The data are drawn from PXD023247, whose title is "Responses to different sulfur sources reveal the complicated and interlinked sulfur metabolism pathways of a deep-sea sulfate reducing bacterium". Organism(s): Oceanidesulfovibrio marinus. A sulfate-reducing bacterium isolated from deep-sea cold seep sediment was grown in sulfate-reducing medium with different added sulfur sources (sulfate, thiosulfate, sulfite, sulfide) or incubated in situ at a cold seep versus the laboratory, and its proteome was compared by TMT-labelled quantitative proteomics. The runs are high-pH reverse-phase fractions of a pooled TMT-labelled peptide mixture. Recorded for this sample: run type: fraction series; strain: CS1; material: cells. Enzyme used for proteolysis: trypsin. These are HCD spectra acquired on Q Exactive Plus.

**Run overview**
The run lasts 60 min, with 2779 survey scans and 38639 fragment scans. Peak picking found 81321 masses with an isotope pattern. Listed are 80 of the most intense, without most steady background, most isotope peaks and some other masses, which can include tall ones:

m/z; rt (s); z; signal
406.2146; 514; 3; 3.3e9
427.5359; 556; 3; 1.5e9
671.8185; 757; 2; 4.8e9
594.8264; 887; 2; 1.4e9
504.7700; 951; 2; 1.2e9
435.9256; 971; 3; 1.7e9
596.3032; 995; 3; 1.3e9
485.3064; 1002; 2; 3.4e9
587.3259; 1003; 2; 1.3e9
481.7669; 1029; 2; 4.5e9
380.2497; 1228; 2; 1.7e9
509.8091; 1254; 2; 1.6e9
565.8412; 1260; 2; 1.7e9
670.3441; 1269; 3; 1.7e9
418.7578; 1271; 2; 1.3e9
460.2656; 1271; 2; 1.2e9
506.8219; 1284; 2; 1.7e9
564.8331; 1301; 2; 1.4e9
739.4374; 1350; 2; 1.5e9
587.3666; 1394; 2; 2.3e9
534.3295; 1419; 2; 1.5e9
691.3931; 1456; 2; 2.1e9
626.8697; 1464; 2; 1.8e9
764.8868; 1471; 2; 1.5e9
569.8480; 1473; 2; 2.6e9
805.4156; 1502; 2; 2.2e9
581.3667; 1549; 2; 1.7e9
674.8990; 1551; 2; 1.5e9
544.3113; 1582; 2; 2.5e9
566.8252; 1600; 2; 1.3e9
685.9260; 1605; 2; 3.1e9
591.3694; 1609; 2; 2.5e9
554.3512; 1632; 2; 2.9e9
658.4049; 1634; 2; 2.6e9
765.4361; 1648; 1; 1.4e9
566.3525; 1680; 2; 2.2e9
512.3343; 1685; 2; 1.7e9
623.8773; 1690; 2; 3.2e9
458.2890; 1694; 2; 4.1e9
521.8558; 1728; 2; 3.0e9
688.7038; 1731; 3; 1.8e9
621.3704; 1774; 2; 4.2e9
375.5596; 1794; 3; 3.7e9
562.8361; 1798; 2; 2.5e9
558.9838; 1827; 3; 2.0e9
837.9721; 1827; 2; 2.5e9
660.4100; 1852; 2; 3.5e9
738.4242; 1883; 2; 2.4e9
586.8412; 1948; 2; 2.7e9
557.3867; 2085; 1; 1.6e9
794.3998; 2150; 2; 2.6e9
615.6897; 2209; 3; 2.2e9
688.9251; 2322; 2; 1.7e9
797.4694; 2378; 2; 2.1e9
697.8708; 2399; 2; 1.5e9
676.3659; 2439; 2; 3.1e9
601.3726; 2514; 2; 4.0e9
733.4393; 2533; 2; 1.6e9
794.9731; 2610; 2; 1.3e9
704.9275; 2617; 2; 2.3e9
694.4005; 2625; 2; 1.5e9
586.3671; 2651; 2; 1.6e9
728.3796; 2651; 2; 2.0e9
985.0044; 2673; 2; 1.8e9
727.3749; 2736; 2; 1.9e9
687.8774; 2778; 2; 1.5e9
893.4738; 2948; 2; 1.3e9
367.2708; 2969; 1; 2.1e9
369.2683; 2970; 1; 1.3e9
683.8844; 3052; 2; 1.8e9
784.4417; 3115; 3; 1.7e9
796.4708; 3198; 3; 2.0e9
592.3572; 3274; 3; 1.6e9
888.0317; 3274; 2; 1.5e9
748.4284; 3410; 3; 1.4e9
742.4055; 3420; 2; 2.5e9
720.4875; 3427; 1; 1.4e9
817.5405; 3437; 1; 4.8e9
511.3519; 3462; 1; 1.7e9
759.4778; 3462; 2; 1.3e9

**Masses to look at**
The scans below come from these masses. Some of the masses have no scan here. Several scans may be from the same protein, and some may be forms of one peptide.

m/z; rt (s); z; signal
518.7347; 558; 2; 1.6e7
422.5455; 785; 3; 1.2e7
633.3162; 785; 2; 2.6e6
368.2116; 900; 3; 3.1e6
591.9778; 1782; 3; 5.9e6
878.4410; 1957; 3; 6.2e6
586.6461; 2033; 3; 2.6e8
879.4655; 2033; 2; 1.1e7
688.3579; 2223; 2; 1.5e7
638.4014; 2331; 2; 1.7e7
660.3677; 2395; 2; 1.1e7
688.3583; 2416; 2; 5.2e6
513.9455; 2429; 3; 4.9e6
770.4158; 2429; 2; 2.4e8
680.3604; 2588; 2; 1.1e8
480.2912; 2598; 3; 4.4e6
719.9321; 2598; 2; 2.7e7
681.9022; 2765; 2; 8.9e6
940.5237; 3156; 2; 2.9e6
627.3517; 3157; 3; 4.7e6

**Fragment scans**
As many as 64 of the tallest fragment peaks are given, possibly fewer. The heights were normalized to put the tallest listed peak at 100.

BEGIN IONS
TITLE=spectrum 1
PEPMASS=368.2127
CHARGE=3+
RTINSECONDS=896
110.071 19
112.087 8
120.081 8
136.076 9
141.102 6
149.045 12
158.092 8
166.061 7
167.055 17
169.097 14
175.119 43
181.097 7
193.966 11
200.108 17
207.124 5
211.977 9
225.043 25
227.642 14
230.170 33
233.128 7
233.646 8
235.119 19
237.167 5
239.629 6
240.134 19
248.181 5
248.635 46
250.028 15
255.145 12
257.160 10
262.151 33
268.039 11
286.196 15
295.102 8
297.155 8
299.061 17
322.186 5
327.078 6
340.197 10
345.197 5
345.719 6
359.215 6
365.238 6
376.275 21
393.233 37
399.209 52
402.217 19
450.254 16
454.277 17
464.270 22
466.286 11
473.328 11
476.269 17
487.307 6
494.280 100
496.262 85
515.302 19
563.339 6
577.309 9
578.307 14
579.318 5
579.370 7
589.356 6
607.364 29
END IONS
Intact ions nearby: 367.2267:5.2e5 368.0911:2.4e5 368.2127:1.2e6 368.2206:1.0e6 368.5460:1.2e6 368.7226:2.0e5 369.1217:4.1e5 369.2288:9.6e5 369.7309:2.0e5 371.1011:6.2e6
Peptide candidates:
1) [+229.1629]-YTLPHSR (prob. 99%)
Protein: ATP-dependent Clp protease proteolytic subunit (clpP, A0A6P1ZFE2)
Assignments:
- 110.071: H immonium
- 112.087: R-NH3 immonium
- 136.076: Y immonium
- 158.092: y1-NH3
- 175.119: y1
- 200.108: y3++
- 207.124: int(PH-CO)
- 230.170: tag ion
- 235.119: int(PH)
- 239.629: y4-H2O++
- 248.635: y4++
- 262.151: y2
- 365.238: a1
- 393.233: b1
- 399.209: y3
- 466.286: a2
- 476.269: b2-H2O
- 494.280: b2
- 496.262: y4
- 579.370: a3
- 589.356: b3-H2O
- 607.364: b3

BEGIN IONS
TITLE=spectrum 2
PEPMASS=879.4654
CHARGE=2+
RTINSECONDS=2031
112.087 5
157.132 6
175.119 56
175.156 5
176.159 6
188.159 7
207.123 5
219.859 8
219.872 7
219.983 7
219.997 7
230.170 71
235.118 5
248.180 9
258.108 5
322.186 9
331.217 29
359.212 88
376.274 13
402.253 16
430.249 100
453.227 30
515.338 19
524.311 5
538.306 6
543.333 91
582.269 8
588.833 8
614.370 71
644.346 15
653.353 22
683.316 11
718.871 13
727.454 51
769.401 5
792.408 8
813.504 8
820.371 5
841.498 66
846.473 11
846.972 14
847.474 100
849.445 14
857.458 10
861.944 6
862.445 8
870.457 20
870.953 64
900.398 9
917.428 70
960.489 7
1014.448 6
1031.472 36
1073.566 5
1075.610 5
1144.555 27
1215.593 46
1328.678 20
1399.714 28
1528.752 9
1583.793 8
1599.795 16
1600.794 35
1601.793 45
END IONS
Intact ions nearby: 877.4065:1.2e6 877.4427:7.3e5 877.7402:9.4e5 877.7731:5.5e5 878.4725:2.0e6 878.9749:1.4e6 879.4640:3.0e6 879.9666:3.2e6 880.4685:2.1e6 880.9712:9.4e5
Peptide candidates:
1) [+229.1629]-EAIALNPHTEMFR (prob. 99%)
Protein: Chaperone protein HtpG (htpG, A0ABX6NKX9)
Assignments:
- 112.087: R-NH3 immonium
- 175.119: y1
- 207.123: int(PH-CO)
- 230.170: tag ion
- 235.118: int(PH)
- 322.186: y2
- 331.217: a1
- 359.212: b1
- 402.253: a2
- 430.249: b2
- 453.227: y3
- 515.338: a3
- 538.306: b8++
- 543.333: b3
- 582.269: y4
- 588.833: b9++
- 614.370: b4
- 644.346: b10-H2O++
- 653.353: b10++
- 683.316: y5
- 718.871: b11++
- 727.454: b5
- 792.408: b12++
- 813.504: a6
- 820.371: y6
- 841.498: b6
- 870.457: prec-H2O++
- 870.953: prec-NH3++
- 900.398: y7-NH3
- 917.428: y7
- 1014.448: y8-NH3
- 1031.472: y8
- 1075.610: b8
- 1144.555: y9
- 1215.593: y10
- 1328.678: y11
- 1399.714: y12
- 1583.793: b12

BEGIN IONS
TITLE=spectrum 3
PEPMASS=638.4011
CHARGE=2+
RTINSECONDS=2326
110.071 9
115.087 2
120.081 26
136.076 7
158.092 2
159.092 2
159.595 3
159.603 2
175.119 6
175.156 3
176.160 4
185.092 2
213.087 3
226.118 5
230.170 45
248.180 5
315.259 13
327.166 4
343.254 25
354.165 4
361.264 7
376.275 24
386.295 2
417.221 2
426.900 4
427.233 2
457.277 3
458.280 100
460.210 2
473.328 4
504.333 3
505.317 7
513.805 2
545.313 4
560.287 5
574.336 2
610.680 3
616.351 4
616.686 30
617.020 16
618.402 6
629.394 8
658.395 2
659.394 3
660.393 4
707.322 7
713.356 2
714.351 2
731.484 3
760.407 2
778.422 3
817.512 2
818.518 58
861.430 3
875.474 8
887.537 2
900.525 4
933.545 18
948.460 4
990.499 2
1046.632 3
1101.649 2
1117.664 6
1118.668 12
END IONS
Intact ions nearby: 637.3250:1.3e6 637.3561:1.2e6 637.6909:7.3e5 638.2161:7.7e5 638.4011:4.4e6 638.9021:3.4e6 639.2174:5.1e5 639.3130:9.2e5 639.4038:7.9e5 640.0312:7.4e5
Peptide candidates:
1) [+229.1629]-IN[+0.9840]SLLEK[+229.1629] (prob. 99%)
Protein: Chaperone protein HtpG (htpG, A0ABX6NKX9)
Assignments:
- 230.170: tag ion
- 315.259: a1
- 343.254: b1
- 376.275: y1
- 458.280: b2
- 505.317: y2
- 545.313: b3
- 618.402: y3
- 629.394: prec-H2O++
- 658.395: b4
- 731.484: y4
- 818.518: y5
- 900.525: b6
- 933.545: y6

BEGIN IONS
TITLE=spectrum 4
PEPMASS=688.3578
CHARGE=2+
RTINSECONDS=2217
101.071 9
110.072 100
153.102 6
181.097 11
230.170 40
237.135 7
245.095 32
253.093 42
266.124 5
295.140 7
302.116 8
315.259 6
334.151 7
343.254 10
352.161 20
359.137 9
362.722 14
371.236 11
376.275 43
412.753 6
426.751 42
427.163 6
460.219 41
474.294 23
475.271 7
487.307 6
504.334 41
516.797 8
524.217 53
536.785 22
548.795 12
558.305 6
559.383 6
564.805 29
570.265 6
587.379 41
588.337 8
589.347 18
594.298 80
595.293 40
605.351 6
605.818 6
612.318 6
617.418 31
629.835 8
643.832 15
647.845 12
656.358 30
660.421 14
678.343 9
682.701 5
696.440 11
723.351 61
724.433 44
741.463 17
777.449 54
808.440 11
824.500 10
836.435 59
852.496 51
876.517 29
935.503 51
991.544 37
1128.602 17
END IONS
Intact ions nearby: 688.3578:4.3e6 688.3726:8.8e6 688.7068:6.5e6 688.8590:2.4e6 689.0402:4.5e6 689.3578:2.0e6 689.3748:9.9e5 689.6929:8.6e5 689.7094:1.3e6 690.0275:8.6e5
Peptide candidates:
1) [+229.1629]-IMIHQPM[+15.9949]GGF (prob. 99%)
Protein: ATP-dependent Clp protease proteolytic subunit (clpP, A0A6P1ZFE2)
Assignments:
- 101.071: Q immonium
- 110.072: H immonium
- 230.170: tag ion
- 302.116: int(PM[+15.9949]G)
- 315.259: a1
- 343.254: b1
- 359.137: int(PM[+15.9949]GG)
- 426.751: b5++
- 427.163: y4
- 460.219: y5-CH4SO
- 474.294: b2
- 524.217: y5
- 548.795: b7++
- 559.383: a3
- 587.379: b3
- 605.818: b9++
- 656.358: prec-CH4SO++
- 696.440: a4
- 724.433: b4
- 824.500: a5
- 852.496: b5

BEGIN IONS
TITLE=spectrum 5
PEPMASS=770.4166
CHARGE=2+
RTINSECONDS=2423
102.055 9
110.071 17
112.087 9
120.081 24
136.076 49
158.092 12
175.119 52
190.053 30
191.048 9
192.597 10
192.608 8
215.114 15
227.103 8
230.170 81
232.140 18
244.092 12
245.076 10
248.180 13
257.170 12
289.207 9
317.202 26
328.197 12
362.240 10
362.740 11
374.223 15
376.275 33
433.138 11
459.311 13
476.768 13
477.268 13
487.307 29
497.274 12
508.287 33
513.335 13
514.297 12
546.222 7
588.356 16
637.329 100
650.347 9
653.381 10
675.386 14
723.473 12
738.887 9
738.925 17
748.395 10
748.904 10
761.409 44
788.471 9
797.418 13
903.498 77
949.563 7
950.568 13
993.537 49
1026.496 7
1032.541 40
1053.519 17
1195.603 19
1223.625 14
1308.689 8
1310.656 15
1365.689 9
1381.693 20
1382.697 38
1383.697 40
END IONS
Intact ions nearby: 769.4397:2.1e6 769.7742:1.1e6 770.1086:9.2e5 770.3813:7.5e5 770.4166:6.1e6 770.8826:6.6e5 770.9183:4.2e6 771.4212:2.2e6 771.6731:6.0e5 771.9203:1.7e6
Peptide candidates:
1) [+229.1629]-SGLTSLDEYIGR (prob. 99%)
Protein: Chaperone protein HtpG (htpG, A0ABX6NKX9)
Assignments:
- 102.055: E immonium
- 112.087: R-NH3 immonium
- 136.076: Y immonium
- 158.092: y1-NH3
- 175.119: y1
- 215.114: y2-NH3
- 230.170: tag ion
- 232.140: y2
- 245.076: int(DE)
- 289.207: a1
- 317.202: b1
- 328.197: y3-NH3
- 374.223: b2
- 459.311: a3
- 487.307: b3
- 508.287: y4
- 588.356: b4
- 637.329: y5
- 675.386: b5
- 761.409: prec-H2O++
- 788.471: b6
- 903.498: b7
- 1032.541: b8
- 1053.519: y9
- 1195.603: b9
- 1223.625: y11
- 1308.689: b10

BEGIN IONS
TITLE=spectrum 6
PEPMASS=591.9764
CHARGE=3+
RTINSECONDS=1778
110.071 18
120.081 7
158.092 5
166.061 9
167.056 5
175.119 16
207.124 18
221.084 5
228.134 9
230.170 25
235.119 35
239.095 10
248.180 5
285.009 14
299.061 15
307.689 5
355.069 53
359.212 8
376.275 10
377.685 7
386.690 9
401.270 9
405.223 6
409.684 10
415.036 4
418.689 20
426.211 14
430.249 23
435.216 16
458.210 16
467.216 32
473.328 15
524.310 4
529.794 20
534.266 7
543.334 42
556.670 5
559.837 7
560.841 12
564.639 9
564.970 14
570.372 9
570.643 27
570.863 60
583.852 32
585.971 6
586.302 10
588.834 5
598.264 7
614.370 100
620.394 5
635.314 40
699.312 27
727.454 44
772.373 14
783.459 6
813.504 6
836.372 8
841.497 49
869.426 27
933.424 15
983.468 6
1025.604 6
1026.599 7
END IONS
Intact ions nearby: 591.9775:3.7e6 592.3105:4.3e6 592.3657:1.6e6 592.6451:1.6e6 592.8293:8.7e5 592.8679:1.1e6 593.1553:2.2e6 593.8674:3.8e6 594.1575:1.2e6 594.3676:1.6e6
Compared with scan 2, this peptide measures about 15.99 Da heavier. The peaks in common include scan 2's b1, b2, b3, b4, b5, b6, b9++ and y1. Shifted by that mass: that scan's y4 to 598.264, y5 to 699.312, y6 to 836.372, y7 to 933.424.
Peptide candidates:
1) [+229.1629]-EAIALNPHTEM[+15.9949]FR (prob. 99%)
Protein: Chaperone protein HtpG (htpG, A0ABX6NKX9)
Assignments:
- 110.071: H immonium
- 120.081: F immonium
- 158.092: y1-NH3
- 175.119: y1
- 207.124: int(PH-CO)
- 228.134: int(LN)
- 230.170: tag ion
- 235.119: int(PH)
- 359.212: b1
- 386.690: y6-CH4SO++
- 405.223: y3-CH4SO
- 409.684: y6-H2O++
- 418.689: y6++
- 430.249: b2
- 435.216: y7-CH4SO++
- 458.210: y7-H2O++
- 467.216: y7++
- 529.794: b8-NH3++
- 534.266: y4-CH4SO
- 543.334: b3
- 570.643: prec-CH4SO+++
- 585.971: prec-H2O+++
- 586.302: prec-NH3+++
- 588.834: b9++
- 598.264: y4
- 614.370: b4
- 635.314: y5-CH4SO
- 699.312: y5
- 727.454: b5
- 772.373: y6-CH4SO
- 813.504: a6
- 836.372: y6
- 841.497: b6
- 869.426: y7-CH4SO
- 933.424: y7
- 983.468: y8-CH4SO

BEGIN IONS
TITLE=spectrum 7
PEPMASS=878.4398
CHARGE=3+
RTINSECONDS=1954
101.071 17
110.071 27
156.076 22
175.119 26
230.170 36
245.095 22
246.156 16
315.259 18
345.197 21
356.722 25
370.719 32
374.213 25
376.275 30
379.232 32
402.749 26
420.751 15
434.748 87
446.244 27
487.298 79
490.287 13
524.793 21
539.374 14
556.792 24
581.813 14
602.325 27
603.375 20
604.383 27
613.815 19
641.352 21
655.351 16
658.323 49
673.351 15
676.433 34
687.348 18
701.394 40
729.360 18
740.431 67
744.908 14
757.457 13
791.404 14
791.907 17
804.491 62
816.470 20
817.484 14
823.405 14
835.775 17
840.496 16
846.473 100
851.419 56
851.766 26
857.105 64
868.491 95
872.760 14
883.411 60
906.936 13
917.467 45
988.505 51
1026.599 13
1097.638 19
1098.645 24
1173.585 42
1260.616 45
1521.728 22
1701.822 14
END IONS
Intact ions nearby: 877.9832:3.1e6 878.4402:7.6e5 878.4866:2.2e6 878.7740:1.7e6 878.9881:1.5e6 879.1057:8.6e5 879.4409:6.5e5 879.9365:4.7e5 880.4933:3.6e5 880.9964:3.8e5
Peptide candidates:
1) [+229.1629]-IM[+15.9949]IHQPM[+15.9949]GGFSGQATDVDIQAR (prob. 99%)
Protein: ATP-dependent Clp protease proteolytic subunit (clpP, A0A6P1ZFE2)
Assignments:
- 101.071: Q immonium
- 110.071: H immonium
- 175.119: y1
- 230.170: tag ion
- 245.095: int(PM[+15.9949])
- 246.156: y2
- 315.259: a1
- 370.719: b4++
- 374.213: y3
- 434.748: b5++
- 487.298: y4
- 490.287: b2
- 539.374: b3-CH4SO
- 556.792: b7++
- 602.325: y5
- 603.375: b3
- 613.815: b9++
- 676.433: b4-CH4SO
- 687.348: b10++
- 701.394: y6
- 740.431: b4
- 804.491: b5-CH4SO
- 823.405: b13++
- 840.496: a5
- 857.105: prec-CH4SO+++
- 868.491: b5
- 872.760: prec-NH3+++
- 883.411: y17++
- 917.467: y8
- 988.505: y9
- 1173.585: y11
- 1260.616: y12
- 1521.728: y15
- 1701.822: y17-CH4SO
Looks chimeric with: [+229.1629]-DTPDAPIPDEVK[+229.1629], 2+, precursor 877.98. Ions: y1 376.275, b2 446.244, y3 604.383, b4 658.323, b5 729.360, y5 816.470, y7 1026.599, y8 1097.638

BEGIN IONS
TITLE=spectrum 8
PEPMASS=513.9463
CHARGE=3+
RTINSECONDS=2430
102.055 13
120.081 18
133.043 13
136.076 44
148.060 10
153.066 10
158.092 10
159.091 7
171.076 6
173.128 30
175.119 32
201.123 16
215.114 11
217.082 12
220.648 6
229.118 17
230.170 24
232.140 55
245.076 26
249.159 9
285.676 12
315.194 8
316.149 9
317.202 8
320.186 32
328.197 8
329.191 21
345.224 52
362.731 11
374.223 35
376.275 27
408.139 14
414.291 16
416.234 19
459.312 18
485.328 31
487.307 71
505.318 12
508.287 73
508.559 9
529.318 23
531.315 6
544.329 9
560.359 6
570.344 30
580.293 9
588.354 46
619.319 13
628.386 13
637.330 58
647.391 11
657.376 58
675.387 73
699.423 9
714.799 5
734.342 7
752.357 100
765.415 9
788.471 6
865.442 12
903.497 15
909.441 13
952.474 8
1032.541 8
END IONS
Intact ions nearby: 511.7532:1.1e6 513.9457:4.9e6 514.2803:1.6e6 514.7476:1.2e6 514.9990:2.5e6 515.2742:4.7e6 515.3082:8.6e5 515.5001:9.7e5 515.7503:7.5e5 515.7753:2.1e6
The same neutral mass as scan 5, at another charge and at about the same time. Shared peaks include that scan's b5, b6, b7, b8, y1, y2, y4 and y5.
Peptide candidates:
1) [+229.1629]-SGLTSLDEYIGR (prob. 99%)
Protein: Chaperone protein HtpG (htpG, A0ABX6NKX9)
Assignments:
- 102.055: E immonium
- 136.076: Y immonium
- 158.092: y1-NH3
- 173.128: int(SL-CO)
- 175.119: y1
- 201.123: int(SL)
- 215.114: y2-NH3
- 217.082: int(DE-CO)
- 229.118: int(LD)
- 230.170: tag ion
- 232.140: y2
- 245.076: int(DE)
- 316.149: int(SLD)
- 317.202: b1
- 328.197: y3-NH3
- 345.224: y3
- 374.223: b2
- 408.139: int(DEY)
- 459.312: a3
- 487.307: b3
- 508.287: y4
- 560.359: a4
- 570.344: b4-H2O
- 588.354: b4
- 619.319: y5-H2O
- 637.330: y5
- 647.391: a5
- 657.376: b5-H2O
- 675.387: b5
- 734.342: y6-H2O
- 752.357: y6
- 788.471: b6
- 865.442: y7
- 903.497: b7
- 952.474: y8
- 1032.541: b8

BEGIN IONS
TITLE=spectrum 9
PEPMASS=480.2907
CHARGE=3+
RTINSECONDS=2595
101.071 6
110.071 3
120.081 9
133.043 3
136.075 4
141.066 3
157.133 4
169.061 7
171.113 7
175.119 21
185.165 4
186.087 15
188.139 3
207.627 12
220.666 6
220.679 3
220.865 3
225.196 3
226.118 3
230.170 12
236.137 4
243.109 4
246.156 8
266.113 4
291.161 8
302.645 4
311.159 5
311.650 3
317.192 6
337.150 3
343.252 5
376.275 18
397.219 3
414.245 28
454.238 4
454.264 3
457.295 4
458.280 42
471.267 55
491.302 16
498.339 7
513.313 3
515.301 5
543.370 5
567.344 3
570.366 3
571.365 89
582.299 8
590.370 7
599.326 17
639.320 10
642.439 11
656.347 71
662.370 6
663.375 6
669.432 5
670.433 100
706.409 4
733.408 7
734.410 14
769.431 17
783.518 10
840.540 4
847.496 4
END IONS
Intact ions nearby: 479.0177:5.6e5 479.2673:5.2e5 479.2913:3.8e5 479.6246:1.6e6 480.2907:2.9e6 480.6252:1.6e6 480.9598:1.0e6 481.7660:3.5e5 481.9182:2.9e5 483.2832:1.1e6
Peptide candidates:
1) [+229.1629]-LDLVIGQGPAAR (prob. 99%)
Protein: Holliday junction branch migration complex subunit RuvB (ruvB, A0A6P1ZI36)
Assignments:
- 101.071: Q immonium
- 171.113: int(IG)
- 175.119: y1
- 186.087: int(GQ)
- 207.627: y4++
- 226.118: int(GPA)
- 230.170: tag ion
- 236.137: y5++
- 243.109: int(GQG)
- 246.156: y2
- 317.192: y3
- 343.252: b1
- 397.219: y4-NH3
- 414.245: y4
- 454.238: y5-NH3
- 458.280: b2
- 471.267: y5
- 543.370: a3
- 571.365: b3
- 582.299: y6-NH3
- 599.326: y6
- 639.320: y7-NH3
- 642.439: a4
- 656.347: y7
- 670.433: b4
- 769.431: y8
- 783.518: b5
- 840.540: b6

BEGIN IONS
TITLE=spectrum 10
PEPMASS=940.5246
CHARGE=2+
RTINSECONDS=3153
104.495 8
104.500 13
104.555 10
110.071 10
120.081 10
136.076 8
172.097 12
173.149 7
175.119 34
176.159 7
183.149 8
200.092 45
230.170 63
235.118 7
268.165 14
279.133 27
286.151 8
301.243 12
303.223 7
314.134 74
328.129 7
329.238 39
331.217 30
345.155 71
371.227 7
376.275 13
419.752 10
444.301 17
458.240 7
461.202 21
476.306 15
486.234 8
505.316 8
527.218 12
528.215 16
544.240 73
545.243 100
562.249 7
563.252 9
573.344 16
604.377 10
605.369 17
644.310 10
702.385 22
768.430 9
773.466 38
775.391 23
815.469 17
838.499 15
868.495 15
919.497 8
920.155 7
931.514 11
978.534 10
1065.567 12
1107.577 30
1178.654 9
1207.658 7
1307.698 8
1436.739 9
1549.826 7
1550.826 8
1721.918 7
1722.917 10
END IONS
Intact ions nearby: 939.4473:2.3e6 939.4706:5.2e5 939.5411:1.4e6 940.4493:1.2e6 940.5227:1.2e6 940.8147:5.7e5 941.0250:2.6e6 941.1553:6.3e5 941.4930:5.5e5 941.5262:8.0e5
Peptide candidates:
1) [+229.1629]-TIEEIYEPFLIQR (prob. 99%)
Protein: Holliday junction branch migration complex subunit RuvB (ruvB, A0A6P1ZI36)
Assignments:
- 120.081: F immonium
- 136.076: Y immonium
- 175.119: y1
- 230.170: tag ion
- 286.151: y2-NH3
- 303.223: a1
- 331.217: b1
- 444.301: b2
- 573.344: b3
- 702.385: b4
- 773.466: y6
- 815.469: b5
- 931.514: prec-H2O++
- 978.534: b6
- 1065.567: y8
- 1107.577: b7
- 1178.654: y9
- 1307.698: y10
- 1436.739: y11
- 1549.826: y12
- 1550.826: y12 iso1

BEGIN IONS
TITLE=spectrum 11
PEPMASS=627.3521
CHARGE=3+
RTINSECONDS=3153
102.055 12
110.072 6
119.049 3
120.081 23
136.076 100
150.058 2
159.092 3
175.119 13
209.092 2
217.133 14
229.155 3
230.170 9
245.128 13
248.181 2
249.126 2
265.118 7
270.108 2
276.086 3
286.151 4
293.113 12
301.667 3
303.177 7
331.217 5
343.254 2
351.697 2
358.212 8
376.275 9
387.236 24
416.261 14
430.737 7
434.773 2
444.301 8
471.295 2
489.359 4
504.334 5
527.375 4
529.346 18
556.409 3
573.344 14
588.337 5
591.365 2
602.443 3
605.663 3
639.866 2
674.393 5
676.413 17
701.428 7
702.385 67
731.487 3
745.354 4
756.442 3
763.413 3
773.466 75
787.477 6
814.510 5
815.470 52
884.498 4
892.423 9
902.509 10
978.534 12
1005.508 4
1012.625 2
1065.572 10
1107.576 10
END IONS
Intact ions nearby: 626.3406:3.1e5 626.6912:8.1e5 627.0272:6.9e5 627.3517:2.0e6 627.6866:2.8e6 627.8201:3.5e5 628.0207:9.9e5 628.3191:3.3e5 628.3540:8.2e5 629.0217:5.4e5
The same neutral mass as scan 10, at another charge and at about the same time. Recurring here: scan 10's b3, b4, b5, b6, b7, y1, y6 and y8.
Peptide candidates:
1) [+229.1629]-TIEEIYEPFLIQR (prob. 99%)
Protein: Holliday junction branch migration complex subunit RuvB (ruvB, A0A6P1ZI36)
Assignments:
- 102.055: E immonium
- 120.081: F immonium
- 136.076: Y immonium
- 175.119: y1
- 217.133: int(PF-CO)
- 230.170: tag ion
- 245.128: int(PF)
- 265.118: int(YE-CO)
- 286.151: y2-NH3
- 293.113: int(YE)
- 303.177: y2
- 331.217: b1
- 358.212: int(PFL)
- 387.236: y6++
- 416.261: y3
- 444.301: b2
- 471.295: int(PFLI)
- 529.346: y4
- 573.344: b3
- 674.393: a4
- 676.413: y5
- 702.385: b4
- 756.442: y6-NH3
- 773.466: y6
- 787.477: a5
- 815.470: b5
- 884.498: y7-H2O
- 902.509: y7
- 978.534: b6
- 1065.572: y8
- 1107.576: b7

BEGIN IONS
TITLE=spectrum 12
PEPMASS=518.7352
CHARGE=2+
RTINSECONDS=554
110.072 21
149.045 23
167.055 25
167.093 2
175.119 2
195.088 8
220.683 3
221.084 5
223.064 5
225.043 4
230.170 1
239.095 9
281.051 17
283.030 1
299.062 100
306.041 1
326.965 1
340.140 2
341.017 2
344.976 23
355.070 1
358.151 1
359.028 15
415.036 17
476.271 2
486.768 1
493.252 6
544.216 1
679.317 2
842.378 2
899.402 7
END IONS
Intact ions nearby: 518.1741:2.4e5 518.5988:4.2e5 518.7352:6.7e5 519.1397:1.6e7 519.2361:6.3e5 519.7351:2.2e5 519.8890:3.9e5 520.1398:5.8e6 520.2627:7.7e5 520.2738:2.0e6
Peptide candidates:
1) HGYADFGNR (prob. 90%)
Protein: Chaperone protein HtpG (htpG, A0ABX6NKX9)
Assignments:
- 110.072: H immonium
- 167.093: a2
- 175.119: y1
- 195.088: b2
- 340.140: b3-H2O
- 358.151: b3
- 493.252: y4
- 544.216: b5
- 679.317: y6
- 842.378: y7
- 899.402: y8

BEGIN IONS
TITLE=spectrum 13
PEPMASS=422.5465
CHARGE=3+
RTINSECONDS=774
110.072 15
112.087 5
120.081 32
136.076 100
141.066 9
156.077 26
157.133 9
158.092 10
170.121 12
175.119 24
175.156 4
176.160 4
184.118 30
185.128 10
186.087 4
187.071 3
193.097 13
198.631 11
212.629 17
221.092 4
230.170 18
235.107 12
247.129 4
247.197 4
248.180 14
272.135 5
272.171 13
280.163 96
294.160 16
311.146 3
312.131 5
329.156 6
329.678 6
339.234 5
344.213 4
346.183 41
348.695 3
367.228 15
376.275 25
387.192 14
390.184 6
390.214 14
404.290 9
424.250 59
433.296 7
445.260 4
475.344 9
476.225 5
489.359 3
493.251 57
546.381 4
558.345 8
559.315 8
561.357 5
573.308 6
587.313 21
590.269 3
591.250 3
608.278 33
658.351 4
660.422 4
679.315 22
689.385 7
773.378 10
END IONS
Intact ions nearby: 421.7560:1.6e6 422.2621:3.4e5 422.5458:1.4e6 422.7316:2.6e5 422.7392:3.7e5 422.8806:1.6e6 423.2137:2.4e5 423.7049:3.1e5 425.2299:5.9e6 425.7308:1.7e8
Relative to scan 12, the neutral mass is about 229.16 Da heavier. Shared peaks include scan 12's y1, y4 and y6. Moved by the same mass: that scan's b2 to 424.250, b3 to 587.313, b5 to 773.378.
Peptide candidates:
1) [+229.1629]-HGYADFGNR (prob. 99%)
Protein: Chaperone protein HtpG (htpG, A0ABX6NKX9)
Assignments:
- 110.072: H immonium
- 112.087: R-NH3 immonium
- 120.081: F immonium
- 136.076: Y immonium
- 158.092: y1-NH3
- 175.119: y1
- 184.118: b1++
- 187.071: int(AD)
- 193.097: int(GY-CO)
- 212.629: b2++
- 221.092: int(GY)
- 230.170: tag ion
- 235.107: int(YA)
- 247.129: y4++
- 272.135: y2-NH3
- 294.160: b3++
- 329.156: y3-NH3
- 329.678: b4++
- 339.234: a1
- 346.183: y3
- 367.228: b1
- 387.192: b5++
- 424.250: b2
- 476.225: y4-NH3
- 493.251: y4
- 559.315: a3
- 587.313: b3
- 590.269: y5-H2O
- 591.250: y5-NH3
- 608.278: y5
- 658.351: b4
- 679.315: y6
- 773.378: b5

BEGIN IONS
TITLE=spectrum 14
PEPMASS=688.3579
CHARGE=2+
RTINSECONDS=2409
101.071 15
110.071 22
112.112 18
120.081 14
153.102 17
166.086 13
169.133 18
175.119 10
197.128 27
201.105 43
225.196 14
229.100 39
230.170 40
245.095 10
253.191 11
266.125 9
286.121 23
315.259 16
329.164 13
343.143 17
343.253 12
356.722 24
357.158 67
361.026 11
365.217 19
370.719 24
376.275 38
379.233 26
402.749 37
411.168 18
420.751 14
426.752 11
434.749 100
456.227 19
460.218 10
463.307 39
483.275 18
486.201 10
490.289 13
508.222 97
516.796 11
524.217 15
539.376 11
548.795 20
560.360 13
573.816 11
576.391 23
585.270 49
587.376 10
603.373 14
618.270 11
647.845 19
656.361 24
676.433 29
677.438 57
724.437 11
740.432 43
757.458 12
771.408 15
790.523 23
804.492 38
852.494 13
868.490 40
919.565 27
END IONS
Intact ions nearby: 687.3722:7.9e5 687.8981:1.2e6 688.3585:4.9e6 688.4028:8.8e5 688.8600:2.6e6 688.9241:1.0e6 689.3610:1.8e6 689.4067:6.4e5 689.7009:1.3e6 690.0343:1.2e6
Compared with scan 7, this peptide measures about 1257.60 Da lighter. Shared peaks include that scan's b2, b3, b4, b5 and b5++.
Peptide candidates:
1) [+229.1629]-IM[+15.9949]IHQPMGGF (prob. 99%)
Protein: ATP-dependent Clp protease proteolytic subunit (clpP, A0A6P1ZFE2)
Assignments:
- 101.071: Q immonium
- 110.071: H immonium
- 120.081: F immonium
- 166.086: y1
- 230.170: tag ion
- 286.121: int(PMG)
- 315.259: a1
- 343.143: int(PMGG)
- 343.253: b1
- 357.158: int(QPM)
- 411.168: y4
- 434.749: b5++
- 483.275: b6++
- 490.289: b2
- 508.222: y5
- 539.376: b3-CH4SO
- 548.795: b7++
- 603.373: b3
- 656.361: prec-CH4SO++
- 676.433: b4-CH4SO
- 740.432: b4
- 804.492: b5-CH4SO
- 868.490: b5

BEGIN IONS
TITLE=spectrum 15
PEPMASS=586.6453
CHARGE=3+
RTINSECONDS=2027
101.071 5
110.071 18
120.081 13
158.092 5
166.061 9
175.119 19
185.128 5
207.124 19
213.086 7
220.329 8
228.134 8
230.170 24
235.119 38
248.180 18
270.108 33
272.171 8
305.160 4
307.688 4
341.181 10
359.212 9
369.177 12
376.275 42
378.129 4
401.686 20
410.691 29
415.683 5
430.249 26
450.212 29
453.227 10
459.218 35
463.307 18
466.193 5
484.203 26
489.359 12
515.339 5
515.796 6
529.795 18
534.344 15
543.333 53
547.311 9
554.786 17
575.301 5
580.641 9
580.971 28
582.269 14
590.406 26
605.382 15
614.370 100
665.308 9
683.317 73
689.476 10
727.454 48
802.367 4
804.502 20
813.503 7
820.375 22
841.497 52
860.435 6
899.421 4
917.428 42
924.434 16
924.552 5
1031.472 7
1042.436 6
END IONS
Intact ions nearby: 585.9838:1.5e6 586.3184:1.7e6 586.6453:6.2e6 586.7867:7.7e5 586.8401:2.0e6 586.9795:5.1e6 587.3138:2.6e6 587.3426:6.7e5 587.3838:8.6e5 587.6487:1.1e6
The same neutral mass as scan 2, in a different charge state and at about the same time. Recurring here: scan 2's b6, y1, y3, y4, y5, y6, y7 and y8.
Peptide candidates:
1) [+229.1629]-EAIALNPHTEMFR (prob. 99%)
Protein: Chaperone protein HtpG (htpG, A0ABX6NKX9)
Assignments:
- 110.071: H immonium
- 120.081: F immonium
- 158.092: y1-NH3
- 175.119: y1
- 185.128: int(AI)
- 207.124: int(PH-CO)
- 228.134: int(LN)
- 230.170: tag ion
- 235.119: int(PH)
- 305.160: y2-NH3
- 359.212: b1
- 401.686: y6-H2O++
- 410.691: y6++
- 430.249: b2
- 450.212: y7-H2O++
- 453.227: y3
- 459.218: y7++
- 515.339: a3
- 529.795: b8-NH3++
- 543.333: b3
- 580.641: prec-H2O+++
- 580.971: prec-NH3+++
- 582.269: y4
- 614.370: b4
- 665.308: y5-H2O
- 683.317: y5
- 727.454: b5
- 802.367: y6-H2O
- 813.503: a6
- 820.375: y6
- 841.497: b6
- 899.421: y7-H2O
- 917.428: y7
- 1031.472: y8

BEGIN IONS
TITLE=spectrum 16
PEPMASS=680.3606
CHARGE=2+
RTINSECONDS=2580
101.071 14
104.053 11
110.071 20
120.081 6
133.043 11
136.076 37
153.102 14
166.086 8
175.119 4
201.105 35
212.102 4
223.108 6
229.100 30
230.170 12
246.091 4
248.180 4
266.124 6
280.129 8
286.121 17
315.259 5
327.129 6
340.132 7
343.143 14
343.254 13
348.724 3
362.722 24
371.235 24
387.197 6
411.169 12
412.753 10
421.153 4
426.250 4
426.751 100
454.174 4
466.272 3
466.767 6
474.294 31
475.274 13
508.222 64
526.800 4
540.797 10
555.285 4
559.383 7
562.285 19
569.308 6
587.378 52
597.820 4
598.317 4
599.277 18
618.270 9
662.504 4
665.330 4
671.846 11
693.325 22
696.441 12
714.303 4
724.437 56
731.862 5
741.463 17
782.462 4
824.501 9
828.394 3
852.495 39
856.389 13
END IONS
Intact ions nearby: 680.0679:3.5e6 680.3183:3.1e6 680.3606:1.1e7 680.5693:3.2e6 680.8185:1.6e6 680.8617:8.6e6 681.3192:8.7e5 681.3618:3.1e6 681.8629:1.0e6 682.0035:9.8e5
Against scan 4, this peptide measures about 15.99 Da lighter. The peaks in common include that scan's b1, b2, b3, b4, b5 and b5++. Moved by the same mass, divided by the ion's charge: that scan's b7++ to 540.797, b9++ to 597.820, y4 to 411.169, y5 to 508.222.
Peptide candidates:
1) [+229.1629]-IMIHQPMGGF (prob. 99%)
Protein: ATP-dependent Clp protease proteolytic subunit (clpP, A0A6P1ZFE2)
Assignments:
- 101.071: Q immonium
- 104.053: M immonium
- 110.071: H immonium
- 120.081: F immonium
- 166.086: y1
- 201.105: int(PM-CO)
- 223.108: y2
- 229.100: int(PM)
- 230.170: tag ion
- 246.091: int(MGG)
- 266.124: int(HQ)
- 280.129: y3
- 286.121: int(PMG)
- 315.259: a1
- 343.143: int(PMGG)
- 343.254: b1
- 411.169: y4
- 426.751: b5++
- 466.272: b6-H2O++
- 466.767: b6-NH3++
- 474.294: b2
- 475.274: b6++
- 508.222: y5
- 540.797: b7++
- 559.383: a3
- 569.308: b8++
- 587.378: b3
- 597.820: b9++
- 598.317: b9++ iso1
- 671.846: prec-NH3++
- 696.441: a4
- 724.437: b4
- 824.501: a5
- 852.495: b5

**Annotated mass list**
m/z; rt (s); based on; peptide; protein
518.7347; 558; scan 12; HGYADFGNR; htpG
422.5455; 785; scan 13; [+229.1629]-HGYADFGNR; htpG
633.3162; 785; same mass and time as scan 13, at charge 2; [+229.1629]-HGYADFGNR; htpG
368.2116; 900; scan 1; [+229.1629]-YTLPHSR; clpP
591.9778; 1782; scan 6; [+229.1629]-EAIALNPHTEM[+15.9949]FR; htpG
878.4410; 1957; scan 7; [+229.1629]-IM[+15.9949]IHQPM[+15.9949]GGFSGQATDVDIQAR; clpP
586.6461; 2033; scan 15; [+229.1629]-EAIALNPHTEMFR; htpG
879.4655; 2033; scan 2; [+229.1629]-EAIALNPHTEMFR; htpG
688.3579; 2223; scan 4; [+229.1629]-IMIHQPM[+15.9949]GGF; clpP
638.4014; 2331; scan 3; [+229.1629]-IN[+0.9840]SLLEK[+229.1629]; htpG
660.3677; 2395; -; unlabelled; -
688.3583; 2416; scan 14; [+229.1629]-IM[+15.9949]IHQPMGGF; clpP
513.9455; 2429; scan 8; [+229.1629]-SGLTSLDEYIGR; htpG
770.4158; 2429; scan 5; [+229.1629]-SGLTSLDEYIGR; htpG
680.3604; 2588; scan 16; [+229.1629]-IMIHQPMGGF; clpP
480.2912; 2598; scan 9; [+229.1629]-LDLVIGQGPAAR; ruvB
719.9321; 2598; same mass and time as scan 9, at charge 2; [+229.1629]-LDLVIGQGPAAR; ruvB
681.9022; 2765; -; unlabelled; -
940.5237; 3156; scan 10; [+229.1629]-TIEEIYEPFLIQR; ruvB
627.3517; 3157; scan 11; [+229.1629]-TIEEIYEPFLIQR; ruvB

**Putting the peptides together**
- Scans 1, 4, 7, 14 and 16: 3 peptides of ATP-dependent Clp protease proteolytic subunit (clpP, A0A6P1ZFE2). These scans cover residues 115-143 of its 200 residues.
- Scans 2, 3, 5, 6, 8, 12, 13 and 15: 4 peptides of Chaperone protein HtpG (htpG, A0ABX6NKX9). These scans cover residues 385-393, 411-422, 439-451 and 629-635 of its 646 residues.
- Scans 9, 10 and 11: 2 peptides of Holliday junction branch migration complex subunit RuvB (ruvB, A0A6P1ZI36). These scans cover residues 123-134 and 284-296 of its 319 residues.